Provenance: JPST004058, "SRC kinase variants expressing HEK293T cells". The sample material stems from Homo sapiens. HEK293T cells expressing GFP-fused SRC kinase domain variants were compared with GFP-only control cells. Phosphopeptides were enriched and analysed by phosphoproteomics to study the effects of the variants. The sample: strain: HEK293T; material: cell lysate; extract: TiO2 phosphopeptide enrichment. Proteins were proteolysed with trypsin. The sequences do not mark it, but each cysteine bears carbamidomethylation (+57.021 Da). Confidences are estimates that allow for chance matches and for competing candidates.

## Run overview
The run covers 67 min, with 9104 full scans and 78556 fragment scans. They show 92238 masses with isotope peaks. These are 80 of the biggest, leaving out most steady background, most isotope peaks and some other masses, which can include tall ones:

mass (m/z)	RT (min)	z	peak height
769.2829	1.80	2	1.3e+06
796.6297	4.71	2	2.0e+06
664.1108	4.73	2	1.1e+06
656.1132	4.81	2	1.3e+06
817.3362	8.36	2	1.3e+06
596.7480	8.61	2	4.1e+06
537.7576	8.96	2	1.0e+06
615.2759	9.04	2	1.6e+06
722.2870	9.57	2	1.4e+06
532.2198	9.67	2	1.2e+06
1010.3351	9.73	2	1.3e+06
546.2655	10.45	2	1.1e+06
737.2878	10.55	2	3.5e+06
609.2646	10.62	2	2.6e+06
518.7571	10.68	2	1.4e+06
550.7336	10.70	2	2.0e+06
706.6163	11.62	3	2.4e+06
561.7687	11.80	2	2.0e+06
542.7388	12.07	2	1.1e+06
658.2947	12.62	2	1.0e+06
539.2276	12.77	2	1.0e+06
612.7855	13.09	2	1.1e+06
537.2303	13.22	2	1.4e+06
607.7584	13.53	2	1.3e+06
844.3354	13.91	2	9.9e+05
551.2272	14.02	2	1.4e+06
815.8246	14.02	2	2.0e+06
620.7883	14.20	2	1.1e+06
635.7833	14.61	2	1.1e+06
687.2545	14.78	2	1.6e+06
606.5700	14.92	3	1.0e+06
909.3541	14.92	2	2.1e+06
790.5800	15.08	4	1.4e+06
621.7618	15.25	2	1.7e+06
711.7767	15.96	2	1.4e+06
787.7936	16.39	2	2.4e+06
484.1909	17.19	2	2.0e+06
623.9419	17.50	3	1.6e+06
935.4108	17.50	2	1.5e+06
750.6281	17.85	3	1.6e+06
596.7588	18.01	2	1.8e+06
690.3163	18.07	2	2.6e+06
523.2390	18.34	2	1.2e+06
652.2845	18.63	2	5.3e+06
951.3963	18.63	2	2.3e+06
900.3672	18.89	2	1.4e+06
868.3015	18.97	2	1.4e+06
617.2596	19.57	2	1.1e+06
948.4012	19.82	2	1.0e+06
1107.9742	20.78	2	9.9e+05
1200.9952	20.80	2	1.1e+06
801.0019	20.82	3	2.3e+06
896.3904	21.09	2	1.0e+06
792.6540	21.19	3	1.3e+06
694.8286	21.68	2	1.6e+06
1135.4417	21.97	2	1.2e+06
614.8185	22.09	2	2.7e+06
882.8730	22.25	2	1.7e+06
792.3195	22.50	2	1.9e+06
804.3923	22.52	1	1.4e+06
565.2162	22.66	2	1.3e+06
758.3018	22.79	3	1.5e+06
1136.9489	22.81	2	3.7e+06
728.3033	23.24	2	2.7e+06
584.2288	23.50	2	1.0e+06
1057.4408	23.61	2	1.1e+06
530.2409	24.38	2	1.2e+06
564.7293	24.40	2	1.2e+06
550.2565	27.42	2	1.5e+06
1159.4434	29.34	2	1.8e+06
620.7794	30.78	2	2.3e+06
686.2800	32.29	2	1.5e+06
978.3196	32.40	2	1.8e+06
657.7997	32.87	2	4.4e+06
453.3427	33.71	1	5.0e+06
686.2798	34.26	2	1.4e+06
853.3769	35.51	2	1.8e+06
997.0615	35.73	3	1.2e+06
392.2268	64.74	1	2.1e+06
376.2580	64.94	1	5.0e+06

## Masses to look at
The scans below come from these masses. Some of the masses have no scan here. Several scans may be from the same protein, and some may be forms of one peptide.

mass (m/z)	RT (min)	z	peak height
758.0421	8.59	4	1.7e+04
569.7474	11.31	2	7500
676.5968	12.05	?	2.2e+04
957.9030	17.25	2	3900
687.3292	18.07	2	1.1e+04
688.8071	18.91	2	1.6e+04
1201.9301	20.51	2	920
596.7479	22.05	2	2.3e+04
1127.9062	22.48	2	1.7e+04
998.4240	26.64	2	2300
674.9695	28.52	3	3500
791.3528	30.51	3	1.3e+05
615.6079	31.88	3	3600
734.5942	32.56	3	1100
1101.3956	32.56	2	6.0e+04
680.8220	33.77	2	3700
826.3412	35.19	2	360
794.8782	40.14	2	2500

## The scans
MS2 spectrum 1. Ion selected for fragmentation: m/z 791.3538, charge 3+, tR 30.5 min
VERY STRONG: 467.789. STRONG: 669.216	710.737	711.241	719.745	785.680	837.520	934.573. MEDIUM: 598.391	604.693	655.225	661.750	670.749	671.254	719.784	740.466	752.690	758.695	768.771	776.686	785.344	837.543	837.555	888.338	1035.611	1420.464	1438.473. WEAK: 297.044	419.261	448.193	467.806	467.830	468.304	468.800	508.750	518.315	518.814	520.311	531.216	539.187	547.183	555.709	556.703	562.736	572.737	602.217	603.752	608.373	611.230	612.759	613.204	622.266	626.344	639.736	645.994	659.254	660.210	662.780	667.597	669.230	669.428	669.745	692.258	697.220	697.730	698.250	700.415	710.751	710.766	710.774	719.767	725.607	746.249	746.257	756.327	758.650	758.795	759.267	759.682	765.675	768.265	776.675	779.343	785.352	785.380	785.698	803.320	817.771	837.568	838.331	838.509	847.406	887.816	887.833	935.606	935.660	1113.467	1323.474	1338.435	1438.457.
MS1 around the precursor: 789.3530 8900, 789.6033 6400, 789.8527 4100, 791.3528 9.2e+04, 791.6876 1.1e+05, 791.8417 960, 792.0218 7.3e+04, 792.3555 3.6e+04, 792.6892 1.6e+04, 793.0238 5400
Fragment annotation: {"y8++": 419.261, "y9++": 467.789, "y10++": 518.315, "b8++": 547.183, "b9-H3PO4++": 555.709, "y5": 598.391, "b9++": 604.693, "b10-H2O++": 660.210, "b10++": 669.216, "y6": 669.428, "b11-H3PO4++": 670.749, "b11-H3PO4++ M+1": 671.254, "b11-H2O++": 710.737, "b11++": 719.745, "y7": 740.466, "precursor-H3PO4+++": 758.695, "b12-H2O++": 759.267, "b12++": 768.265, "precursor-H2O+++": 785.352, "precursor-NH3+++": 785.680, "b14-H3PO4++": 803.320, "y8": 837.520, "y16-H3PO4++": 847.406, "b15++": 887.833, "y9": 934.573, "y10": 1035.611, "b19++": 1113.467, "b11-H2O": 1420.464, "b11": 1438.473}
Potential peptides:
1. KRES(+79.97)ESES(+79.97)DETPPAAPQLIK - possible
2. KRESES(+79.97)ES(+79.97)DETPPAAPQLIK - unlikely
3. KRES(+79.97)ES(+79.97)ESDETPPAAPQLIK - unlikely
The peaks do not settle the modification site.

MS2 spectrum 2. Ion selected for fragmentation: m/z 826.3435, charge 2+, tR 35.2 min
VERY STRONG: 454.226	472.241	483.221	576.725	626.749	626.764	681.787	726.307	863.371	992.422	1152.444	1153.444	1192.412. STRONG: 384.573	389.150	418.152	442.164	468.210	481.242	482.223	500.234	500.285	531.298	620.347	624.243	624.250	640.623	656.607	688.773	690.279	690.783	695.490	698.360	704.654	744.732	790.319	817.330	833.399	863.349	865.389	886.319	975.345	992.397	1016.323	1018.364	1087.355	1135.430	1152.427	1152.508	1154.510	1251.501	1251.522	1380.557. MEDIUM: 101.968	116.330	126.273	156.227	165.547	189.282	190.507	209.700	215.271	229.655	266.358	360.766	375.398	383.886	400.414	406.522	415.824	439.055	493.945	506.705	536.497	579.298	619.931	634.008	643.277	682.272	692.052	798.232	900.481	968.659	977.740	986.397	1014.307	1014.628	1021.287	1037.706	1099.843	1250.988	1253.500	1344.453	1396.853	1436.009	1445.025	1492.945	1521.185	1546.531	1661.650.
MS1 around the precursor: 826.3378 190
Fragment annotation: {"internal EVC": 389.150, "a5": 472.241, "b5-H2O": 482.223, "b5": 500.234, "y5-H2O": 531.298, "y9++": 576.725, "y6": 620.347, "y11-H2O++": 681.787, "y11-NH3++": 682.272, "y11++": 690.783, "y12++": 726.307, "precursor-H2O++": 817.330, "y7": 863.371, "y8": 992.422, "y9-NH3": 1135.430, "y9": 1152.444, "y9 M+1": 1153.444, "y10": 1251.522, "y11": 1380.557}
Potential peptides:
1. EAAEVCEY(+79.97)AMSLAK - confident

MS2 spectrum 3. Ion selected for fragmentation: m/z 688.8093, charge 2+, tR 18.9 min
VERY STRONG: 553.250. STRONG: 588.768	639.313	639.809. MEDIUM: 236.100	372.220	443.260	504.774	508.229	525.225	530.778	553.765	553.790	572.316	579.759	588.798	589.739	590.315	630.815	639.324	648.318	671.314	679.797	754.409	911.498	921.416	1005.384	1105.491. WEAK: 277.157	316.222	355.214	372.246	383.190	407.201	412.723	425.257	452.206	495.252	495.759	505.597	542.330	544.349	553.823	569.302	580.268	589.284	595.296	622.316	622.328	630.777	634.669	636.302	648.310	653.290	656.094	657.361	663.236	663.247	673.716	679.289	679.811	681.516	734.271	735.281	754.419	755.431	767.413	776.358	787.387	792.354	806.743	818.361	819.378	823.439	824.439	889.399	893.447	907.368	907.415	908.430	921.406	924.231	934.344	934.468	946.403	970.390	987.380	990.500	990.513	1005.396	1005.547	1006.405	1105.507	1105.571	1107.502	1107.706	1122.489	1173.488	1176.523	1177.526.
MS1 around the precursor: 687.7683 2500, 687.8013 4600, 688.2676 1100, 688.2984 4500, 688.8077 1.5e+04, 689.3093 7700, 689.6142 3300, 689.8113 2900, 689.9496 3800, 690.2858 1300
Fragment annotation: {"y4": 372.220, "internal PDVA": 383.190, "y5": 443.260, "y9-H2O++": 452.206, "b6-H3PO4": 525.225, "y6": 542.330, "y11++": 553.250, "y12-H2O++": 579.759, "y12++": 588.768, "y13++": 653.290, "y7": 657.361, "internal PSS(+79.97)PDV": 663.236, "precursor-H2O++": 679.797, "y8": 754.409, "y9-H3PO4": 823.439, "y9-H3PO4 M+1": 824.439, "b10-H3PO4": 907.415, "y9": 921.406, "b9": 934.344, "b10-H2O": 987.380, "b10": 1005.396, "y11": 1105.491, "b12": 1173.488, "y12": 1176.523, "y12 M+1": 1177.526}
Potential peptides:
1. AEAPSS(+79.97)PDVAPAGK - probable

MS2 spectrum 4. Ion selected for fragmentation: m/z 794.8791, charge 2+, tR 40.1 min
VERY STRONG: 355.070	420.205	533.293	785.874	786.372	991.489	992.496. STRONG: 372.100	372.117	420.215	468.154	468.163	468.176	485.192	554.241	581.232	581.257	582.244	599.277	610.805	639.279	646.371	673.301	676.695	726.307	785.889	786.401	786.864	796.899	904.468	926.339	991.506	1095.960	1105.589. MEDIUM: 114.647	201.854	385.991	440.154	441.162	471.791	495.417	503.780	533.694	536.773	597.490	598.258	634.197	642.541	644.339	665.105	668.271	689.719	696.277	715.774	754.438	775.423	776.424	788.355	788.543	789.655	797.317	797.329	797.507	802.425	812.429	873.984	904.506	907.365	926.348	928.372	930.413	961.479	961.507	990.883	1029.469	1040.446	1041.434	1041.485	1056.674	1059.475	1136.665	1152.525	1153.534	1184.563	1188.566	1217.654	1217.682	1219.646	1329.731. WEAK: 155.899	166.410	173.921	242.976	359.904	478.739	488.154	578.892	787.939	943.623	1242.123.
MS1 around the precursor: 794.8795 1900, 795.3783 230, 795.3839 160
Fragment annotation: {"b2-NH3": 355.070, "b2": 372.100, "y4": 420.205, "b3-NH3": 468.154, "y5": 533.293, "b4-NH3": 581.232, "b4": 598.258, "y6": 646.371, "b5-NH3": 668.271, "y7": 775.423, "precursor-H2O++": 785.874, "precursor-NH3++": 786.372, "b6-NH3": 797.317, "y8": 904.468, "b7-NH3": 926.348, "y9": 991.489, "b9-NH3": 1152.525, "b9-NH3 M+1": 1153.534, "y11": 1217.654}
Potential peptides:
1. QY(+79.97)IISEELISEGK - confident

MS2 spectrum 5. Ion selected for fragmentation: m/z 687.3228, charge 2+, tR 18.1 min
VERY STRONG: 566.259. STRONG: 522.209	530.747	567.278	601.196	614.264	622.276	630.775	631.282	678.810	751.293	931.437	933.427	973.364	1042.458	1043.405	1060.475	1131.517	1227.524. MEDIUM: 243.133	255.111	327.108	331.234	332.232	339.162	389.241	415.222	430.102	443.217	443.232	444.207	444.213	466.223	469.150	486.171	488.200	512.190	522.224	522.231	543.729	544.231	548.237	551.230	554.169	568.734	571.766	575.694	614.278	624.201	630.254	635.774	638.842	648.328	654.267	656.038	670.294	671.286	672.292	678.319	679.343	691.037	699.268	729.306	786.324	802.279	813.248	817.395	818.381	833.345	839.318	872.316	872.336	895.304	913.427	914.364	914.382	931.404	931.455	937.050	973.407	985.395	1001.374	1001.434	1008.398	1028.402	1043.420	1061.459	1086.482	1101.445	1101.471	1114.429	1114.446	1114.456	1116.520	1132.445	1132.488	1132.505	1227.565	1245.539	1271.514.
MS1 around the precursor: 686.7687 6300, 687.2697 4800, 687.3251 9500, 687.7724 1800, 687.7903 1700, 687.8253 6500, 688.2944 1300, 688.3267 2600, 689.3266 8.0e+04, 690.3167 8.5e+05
Fragment annotation: {"b2": 243.133, "y3": 331.234, "a4": 415.222, "internal Y(+79.97)DA": 430.102, "b4": 443.217, "y7++": 466.223, "b8++": 522.209, "y8-NH3++": 522.224, "y8++": 530.747, "y9++": 566.259, "b10++": 614.264, "y10-NH3++": 622.276, "y10++": 630.775, "y5-H2O": 671.286, "precursor-H2O++": 678.319, "precursor-NH3++": 678.810, "y6": 817.395, "y7-H2O": 913.427, "y7": 931.437, "y8-H2O": 1042.458, "b8": 1043.405, "y8": 1060.475, "b9": 1114.446, "y9": 1131.517, "b10": 1227.524}
Potential peptides:
1. IEAENKY(+79.97)DAIK - confident

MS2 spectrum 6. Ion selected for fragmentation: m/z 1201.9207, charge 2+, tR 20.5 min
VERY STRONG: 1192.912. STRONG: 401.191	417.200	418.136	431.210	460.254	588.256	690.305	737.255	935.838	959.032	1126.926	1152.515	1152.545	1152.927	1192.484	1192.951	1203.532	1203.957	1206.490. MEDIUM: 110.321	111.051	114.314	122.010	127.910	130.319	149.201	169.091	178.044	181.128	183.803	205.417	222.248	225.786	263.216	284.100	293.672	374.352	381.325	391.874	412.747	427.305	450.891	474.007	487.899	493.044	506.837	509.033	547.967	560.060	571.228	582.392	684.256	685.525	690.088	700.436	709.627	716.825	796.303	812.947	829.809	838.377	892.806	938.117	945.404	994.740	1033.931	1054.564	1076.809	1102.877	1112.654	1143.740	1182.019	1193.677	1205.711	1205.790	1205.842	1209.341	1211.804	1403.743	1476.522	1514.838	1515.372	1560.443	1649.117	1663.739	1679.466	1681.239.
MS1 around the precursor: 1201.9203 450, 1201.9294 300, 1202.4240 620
Fragment annotation: {"b4": 417.200, "y4": 460.254, "y6": 690.305, "precursor-H3PO4++": 1152.927, "precursor-H2O++": 1192.912}
Potential peptides:
1. ESSITSCCSTSS(+79.97)CDADDEGVR - unlikely
2. ESSITSCCSTS(+79.97)SCDADDEGVR - unlikely
3. ESSITSCCST(+79.97)SSCDADDEGVR - unlikely
4. ESSITSCCS(+79.97)TSSCDADDEGVR - unlikely
The peaks do not settle the modification site.

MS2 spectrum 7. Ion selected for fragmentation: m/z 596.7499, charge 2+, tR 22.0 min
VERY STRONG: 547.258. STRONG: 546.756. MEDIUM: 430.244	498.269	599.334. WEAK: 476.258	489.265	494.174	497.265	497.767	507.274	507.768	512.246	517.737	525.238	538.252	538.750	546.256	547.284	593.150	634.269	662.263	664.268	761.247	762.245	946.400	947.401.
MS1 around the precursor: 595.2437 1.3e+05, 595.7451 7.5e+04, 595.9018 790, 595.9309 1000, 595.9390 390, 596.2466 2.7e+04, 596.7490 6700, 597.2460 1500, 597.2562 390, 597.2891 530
Fragment annotation: {"y9-H3PO4++": 512.246, "y4": 547.258, "b7": 761.247}
Potential peptides:
1. AS(+79.97)AAHQDWAR - likely

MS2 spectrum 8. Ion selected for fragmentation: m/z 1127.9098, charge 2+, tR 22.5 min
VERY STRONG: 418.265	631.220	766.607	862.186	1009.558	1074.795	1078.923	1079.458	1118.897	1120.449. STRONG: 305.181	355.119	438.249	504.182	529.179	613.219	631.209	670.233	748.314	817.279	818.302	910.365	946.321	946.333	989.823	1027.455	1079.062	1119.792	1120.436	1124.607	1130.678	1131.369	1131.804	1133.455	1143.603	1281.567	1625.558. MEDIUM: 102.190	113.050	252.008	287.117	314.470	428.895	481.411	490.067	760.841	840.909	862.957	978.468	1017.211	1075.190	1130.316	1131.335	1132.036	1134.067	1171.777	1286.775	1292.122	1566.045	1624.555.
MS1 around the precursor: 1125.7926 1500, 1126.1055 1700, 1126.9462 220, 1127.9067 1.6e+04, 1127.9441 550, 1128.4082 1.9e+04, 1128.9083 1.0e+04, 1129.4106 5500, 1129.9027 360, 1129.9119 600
Fragment annotation: {"y3": 305.181, "y4": 418.265, "b6": 631.220, "b7-H2O": 670.233, "b8": 817.279, "b9": 946.333, "y9": 1027.455, "precursor-H3PO4++": 1078.923, "precursor-H2O++": 1118.897}
Potential peptides:
1. AGEEDEGEEDS(+79.97)DSDYEISAK - likely
2. AGEEDEGEEDSDS(+79.97)DYEISAK - unlikely
The peaks do not settle the modification site.

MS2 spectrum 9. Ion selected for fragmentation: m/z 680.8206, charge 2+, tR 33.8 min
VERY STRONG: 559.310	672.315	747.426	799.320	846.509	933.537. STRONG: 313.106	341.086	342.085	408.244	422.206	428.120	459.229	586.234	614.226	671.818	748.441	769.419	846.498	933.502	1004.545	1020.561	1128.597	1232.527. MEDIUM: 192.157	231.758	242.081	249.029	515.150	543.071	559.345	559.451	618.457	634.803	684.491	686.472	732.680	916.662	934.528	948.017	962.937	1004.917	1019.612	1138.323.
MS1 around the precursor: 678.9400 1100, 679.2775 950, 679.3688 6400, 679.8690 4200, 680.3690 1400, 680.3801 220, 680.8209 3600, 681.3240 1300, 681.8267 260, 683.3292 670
Fragment annotation: {"b2": 341.086, "b3": 428.120, "b4": 515.150, "y11++": 559.310, "b5": 614.226, "precursor-H2O++": 671.818, "precursor-NH3++": 672.315, "y7": 747.426, "y8": 846.498, "y9": 933.537, "y10": 1020.561}
Potential peptides:
1. Y(+79.97)PSSVSAITDIK - probable

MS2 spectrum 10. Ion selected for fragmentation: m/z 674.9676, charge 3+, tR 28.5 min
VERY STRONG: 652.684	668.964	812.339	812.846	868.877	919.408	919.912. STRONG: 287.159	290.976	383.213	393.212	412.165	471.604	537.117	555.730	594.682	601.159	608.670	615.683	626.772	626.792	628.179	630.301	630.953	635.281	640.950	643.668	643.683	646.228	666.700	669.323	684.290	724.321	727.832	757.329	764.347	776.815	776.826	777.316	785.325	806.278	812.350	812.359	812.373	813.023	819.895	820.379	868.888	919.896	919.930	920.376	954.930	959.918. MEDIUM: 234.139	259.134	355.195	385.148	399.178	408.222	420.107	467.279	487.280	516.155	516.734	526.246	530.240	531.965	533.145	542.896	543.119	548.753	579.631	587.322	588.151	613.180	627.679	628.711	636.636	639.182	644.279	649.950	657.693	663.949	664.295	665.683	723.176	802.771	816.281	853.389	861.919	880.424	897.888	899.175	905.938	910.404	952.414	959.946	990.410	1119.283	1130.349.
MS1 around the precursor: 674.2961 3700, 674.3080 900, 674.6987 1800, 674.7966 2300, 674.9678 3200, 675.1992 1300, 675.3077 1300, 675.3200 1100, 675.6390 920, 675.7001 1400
Fragment annotation: {"y9-H2O++": 530.240, "precursor-H2O+++": 668.964, "y13-H3PO4++": 727.832, "y13++": 776.826, "y14++": 812.339, "y15-H3PO4++": 819.895, "y7": 853.389, "y15++": 868.888, "y17-H3PO4++": 905.938, "y16-H2O++": 910.404, "y16++": 919.408, "y16++ M+1": 919.912, "y17++": 954.930}
Potential peptides:
1. NATLAWDSSHSSIQNS(+79.97)PK - likely
2. NATLAWDSSHSS(+79.97)IQNSPK - unlikely
The peaks do not settle the modification site.

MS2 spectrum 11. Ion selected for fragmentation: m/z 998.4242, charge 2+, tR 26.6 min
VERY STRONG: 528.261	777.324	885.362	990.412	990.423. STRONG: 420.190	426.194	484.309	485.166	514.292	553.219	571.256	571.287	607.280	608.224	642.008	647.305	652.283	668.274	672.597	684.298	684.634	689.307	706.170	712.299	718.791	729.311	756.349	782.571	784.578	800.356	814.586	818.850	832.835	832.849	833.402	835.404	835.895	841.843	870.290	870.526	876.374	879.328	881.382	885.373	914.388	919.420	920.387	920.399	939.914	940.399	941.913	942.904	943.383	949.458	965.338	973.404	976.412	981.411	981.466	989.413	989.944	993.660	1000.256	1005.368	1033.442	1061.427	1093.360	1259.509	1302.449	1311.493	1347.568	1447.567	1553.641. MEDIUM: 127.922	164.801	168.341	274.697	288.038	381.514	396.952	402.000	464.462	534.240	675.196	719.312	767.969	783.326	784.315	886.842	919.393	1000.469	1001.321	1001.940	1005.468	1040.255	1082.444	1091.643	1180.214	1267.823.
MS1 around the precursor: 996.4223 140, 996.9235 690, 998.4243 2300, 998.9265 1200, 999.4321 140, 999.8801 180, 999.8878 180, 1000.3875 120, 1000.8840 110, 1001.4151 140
Fragment annotation: {"b4-H2O": 426.194, "y5": 689.307, "b7-NH3": 712.299, "b7": 729.311, "b8-NH3": 783.326, "b8": 800.356, "y14-NH3++": 832.835, "b9": 914.388, "y7": 919.393, "precursor-H2O++": 989.413, "y8": 1082.444}
Potential peptides:
1. NLSEGNNANYTEY(+79.97)VATR - possible
2. NLSEGNNANYTEYVAT(+79.97)R - unlikely
The peaks do not settle the modification site.

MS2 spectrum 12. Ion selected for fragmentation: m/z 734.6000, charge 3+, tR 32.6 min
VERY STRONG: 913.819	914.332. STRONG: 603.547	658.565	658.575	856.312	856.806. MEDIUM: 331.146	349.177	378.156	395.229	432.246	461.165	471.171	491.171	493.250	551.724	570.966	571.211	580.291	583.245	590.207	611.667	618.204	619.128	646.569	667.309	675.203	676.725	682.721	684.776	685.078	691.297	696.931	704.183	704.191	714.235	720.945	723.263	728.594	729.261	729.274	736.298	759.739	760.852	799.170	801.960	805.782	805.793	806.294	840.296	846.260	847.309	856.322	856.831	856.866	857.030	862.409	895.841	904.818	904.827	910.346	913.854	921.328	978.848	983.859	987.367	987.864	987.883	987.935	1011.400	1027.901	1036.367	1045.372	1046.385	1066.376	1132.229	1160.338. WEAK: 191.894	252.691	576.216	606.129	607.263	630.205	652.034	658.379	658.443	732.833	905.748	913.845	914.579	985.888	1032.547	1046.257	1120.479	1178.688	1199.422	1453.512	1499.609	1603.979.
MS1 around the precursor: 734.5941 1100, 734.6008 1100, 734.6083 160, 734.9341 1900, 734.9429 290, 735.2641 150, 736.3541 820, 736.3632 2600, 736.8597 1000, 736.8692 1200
Fragment annotation: {"b4": 491.171, "y5": 493.250, "y6": 580.291, "y16+++": 658.575, "y7": 667.309, "precursor-H2O+++": 728.594, "b11-NH3++": 759.739, "y13++": 805.793, "y13++ M+1": 806.294, "b13-H2O++": 846.260, "y14-H2O++": 847.309, "y14++": 856.312, "y15-H2O++": 904.818, "y8": 910.346, "y15++": 913.819, "y16-NH3++": 978.848, "y16++": 987.367, "y16++ M+1": 987.864, "y17-NH3++": 1036.367, "y10-NH3": 1120.479}
Potential peptides:
1. (+42.01)-ADFDTY(+79.97)DDRAY(+79.97)SSFGGGR - probable

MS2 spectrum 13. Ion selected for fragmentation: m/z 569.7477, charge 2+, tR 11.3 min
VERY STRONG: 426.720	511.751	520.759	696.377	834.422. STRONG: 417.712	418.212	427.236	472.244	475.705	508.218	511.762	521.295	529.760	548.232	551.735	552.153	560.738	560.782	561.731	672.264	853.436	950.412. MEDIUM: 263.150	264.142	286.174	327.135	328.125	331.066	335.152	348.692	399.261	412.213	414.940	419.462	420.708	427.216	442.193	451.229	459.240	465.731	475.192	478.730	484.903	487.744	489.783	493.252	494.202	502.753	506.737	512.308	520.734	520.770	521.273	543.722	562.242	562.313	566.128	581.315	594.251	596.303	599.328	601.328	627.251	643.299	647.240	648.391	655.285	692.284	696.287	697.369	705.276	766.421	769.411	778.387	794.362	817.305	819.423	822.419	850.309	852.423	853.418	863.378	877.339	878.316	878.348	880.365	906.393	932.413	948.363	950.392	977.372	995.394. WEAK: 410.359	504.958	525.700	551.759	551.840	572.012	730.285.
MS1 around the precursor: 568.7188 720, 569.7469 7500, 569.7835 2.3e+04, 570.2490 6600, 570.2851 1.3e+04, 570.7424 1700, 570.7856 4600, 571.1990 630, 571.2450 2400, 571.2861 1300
Fragment annotation: {"y6++": 348.692, "y8-H3PO4++": 426.720, "b5-H3PO4": 442.193, "y8++": 475.705, "precursor-H3PO4++": 520.759, "precursor-H2O++": 560.738, "y5-H2O": 581.315, "y5": 599.328, "y6": 696.377, "y8-H3PO4": 852.423, "y7": 863.378, "b8": 877.339, "b8 M+1": 878.348, "y8-H2O": 932.413, "y8": 950.412}
Potential peptides:
1. STSS(+79.97)PSLHSR - confident

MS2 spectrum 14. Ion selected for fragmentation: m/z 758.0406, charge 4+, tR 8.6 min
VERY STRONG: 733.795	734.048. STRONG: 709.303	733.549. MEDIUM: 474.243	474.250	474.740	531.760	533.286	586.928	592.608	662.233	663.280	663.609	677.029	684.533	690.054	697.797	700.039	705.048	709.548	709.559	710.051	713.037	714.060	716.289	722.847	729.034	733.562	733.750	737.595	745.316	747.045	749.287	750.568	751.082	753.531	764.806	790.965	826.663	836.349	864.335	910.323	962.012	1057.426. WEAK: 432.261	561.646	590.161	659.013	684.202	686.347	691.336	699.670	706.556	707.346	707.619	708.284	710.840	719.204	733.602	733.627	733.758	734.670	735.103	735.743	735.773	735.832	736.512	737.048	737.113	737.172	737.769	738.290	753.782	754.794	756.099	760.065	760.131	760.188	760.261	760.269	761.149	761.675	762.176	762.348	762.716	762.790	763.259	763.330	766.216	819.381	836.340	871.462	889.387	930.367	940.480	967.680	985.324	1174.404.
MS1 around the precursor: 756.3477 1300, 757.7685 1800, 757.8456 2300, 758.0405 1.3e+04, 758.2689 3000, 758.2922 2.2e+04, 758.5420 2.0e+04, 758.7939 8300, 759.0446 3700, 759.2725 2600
Fragment annotation: {"b8++": 474.243, "b9++": 531.760, "b12-H2O++": 709.303, "precursor-H3PO4++++": 733.549, "y11++": 733.750, "precursor-H2O++++": 753.531, "precursor-NH3++++": 753.782, "y12-H2O++": 760.261, "y19-H2O++": 1174.404}
Potential peptides:
1. RPSPPEPWDEEDGASCS(+79.97)TFFGS(+79.97)EER - unlikely
2. RPS(+79.97)PPEPWDEEDGASCSTFFGS(+79.97)EER - unlikely
3. RPSPPEPWDEEDGASCST(+79.97)FFGS(+79.97)EER - unlikely
4. RPSPPEPWDEEDGAS(+79.97)CSTFFGS(+79.97)EER - unlikely
The peaks do not settle the modification site.

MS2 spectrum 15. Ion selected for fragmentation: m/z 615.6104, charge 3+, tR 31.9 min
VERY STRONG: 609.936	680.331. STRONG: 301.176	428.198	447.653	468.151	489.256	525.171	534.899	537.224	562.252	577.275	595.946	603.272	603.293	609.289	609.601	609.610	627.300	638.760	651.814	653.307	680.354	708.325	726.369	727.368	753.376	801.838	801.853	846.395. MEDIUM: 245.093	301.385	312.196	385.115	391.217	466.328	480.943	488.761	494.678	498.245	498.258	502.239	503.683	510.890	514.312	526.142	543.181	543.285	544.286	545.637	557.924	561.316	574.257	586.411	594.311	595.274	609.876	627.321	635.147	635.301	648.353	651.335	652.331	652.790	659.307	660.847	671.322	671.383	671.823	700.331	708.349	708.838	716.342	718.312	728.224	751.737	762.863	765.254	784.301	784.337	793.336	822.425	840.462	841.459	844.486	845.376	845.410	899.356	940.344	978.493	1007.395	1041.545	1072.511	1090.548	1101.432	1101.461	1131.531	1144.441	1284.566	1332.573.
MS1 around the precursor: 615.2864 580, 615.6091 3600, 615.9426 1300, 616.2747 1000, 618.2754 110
Fragment annotation: {"b3-H2O": 468.151, "y7++": 488.761, "b8-H2O++": 494.678, "y3": 498.258, "b8++": 503.683, "b4-H2O": 525.171, "y12+++": 534.899, "b4": 543.181, "internal PDNHL": 577.275, "y9++": 603.293, "y4-H2O": 609.289, "precursor-H2O+++": 609.601, "precursor-NH3+++": 609.936, "y4": 627.300, "y10++": 651.814, "y11-H2O++": 671.322, "y11-NH3++": 671.823, "y11++": 680.331, "y5-H2O": 708.349, "y5": 726.369, "y12-NH3++": 793.336, "y12++": 801.853, "y6-NH3": 822.425, "y8": 1090.548, "b9-H2O": 1101.432}
Potential peptides:
1. ELY(+79.97)GPDNHLVEWHR - confident

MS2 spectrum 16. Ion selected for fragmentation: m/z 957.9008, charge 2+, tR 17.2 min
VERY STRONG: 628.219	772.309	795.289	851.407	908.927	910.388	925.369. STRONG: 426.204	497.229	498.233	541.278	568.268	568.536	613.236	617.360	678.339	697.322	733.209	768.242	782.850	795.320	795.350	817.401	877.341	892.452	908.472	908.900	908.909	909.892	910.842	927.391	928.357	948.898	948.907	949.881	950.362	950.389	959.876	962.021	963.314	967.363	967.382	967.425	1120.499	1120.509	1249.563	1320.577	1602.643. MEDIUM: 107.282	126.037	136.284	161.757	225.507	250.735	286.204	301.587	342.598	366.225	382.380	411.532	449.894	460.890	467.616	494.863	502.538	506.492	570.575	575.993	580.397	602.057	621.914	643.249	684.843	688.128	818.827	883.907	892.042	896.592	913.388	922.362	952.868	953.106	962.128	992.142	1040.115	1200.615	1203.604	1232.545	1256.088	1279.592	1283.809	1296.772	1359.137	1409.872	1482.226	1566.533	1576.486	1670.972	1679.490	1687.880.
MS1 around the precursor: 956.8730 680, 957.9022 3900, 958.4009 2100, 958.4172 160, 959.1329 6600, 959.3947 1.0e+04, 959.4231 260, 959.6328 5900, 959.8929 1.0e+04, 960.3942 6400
Fragment annotation: {"b6-H3PO4": 497.229, "b7-H3PO4": 568.268, "b8": 795.289, "y8": 851.407, "precursor-H3PO4++": 908.909, "precursor-H2O++": 948.898, "y11": 1120.509, "y13": 1320.577}
Potential peptides:
1. AGLES(+79.97)GAEPGDGDSDTTKK - possible

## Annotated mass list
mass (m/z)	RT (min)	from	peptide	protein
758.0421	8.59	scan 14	RPSPPEPWDEEDGASCS(+79.97)TFFGS(+79.97)EER (only a guess)	PHRF1, if the peptide is right
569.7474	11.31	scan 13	STSS(+79.97)PSLHSR	ANAPC1
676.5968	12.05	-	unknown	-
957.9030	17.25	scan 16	AGLES(+79.97)GAEPGDGDSDTTKK (uncertain)	DKC1, if the peptide is right
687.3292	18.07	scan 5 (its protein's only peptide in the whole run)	IEAENKY(+79.97)DAIK	SMC6 (rests on one peptide)
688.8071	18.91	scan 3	AEAPSS(+79.97)PDVAPAGK	PHRF1
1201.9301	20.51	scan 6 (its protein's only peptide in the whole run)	ESSITSCCSTSS(+79.97)CDADDEGVR (only a guess)	LCMT1, if the peptide is right (rests on one peptide)
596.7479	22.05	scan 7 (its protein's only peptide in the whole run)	AS(+79.97)AAHQDWAR (uncertain)	FNDC11, if the peptide is right (rests on one peptide)
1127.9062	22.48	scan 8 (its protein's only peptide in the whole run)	AGEEDEGEEDS(+79.97)DSDYEISAK (site uncertain)	NBAS (rests on one peptide)
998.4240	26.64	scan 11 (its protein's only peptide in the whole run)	NLSEGNNANYTEY(+79.97)VATR (site uncertain)	CDKL5 (rests on one peptide)
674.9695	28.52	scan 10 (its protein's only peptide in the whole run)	NATLAWDSSHSSIQNS(+79.97)PK (site uncertain)	ABCC5 (rests on one peptide)
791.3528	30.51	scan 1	KRES(+79.97)ESES(+79.97)DETPPAAPQLIK (site uncertain)	DKC1
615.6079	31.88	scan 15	ELY(+79.97)GPDNHLVEWHR	SMARCD2
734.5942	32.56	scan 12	(+42.01)-ADFDTY(+79.97)DDRAY(+79.97)SSFGGGR	EIF4H
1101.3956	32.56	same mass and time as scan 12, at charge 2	(+42.01)-ADFDTY(+79.97)DDRAY(+79.97)SSFGGGR	EIF4H
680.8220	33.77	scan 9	Y(+79.97)PSSVSAITDIK	ARMC8
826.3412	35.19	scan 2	EAAEVCEY(+79.97)AMSLAK	HEATR5B
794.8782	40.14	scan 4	QY(+79.97)IISEELISEGK	NUDT5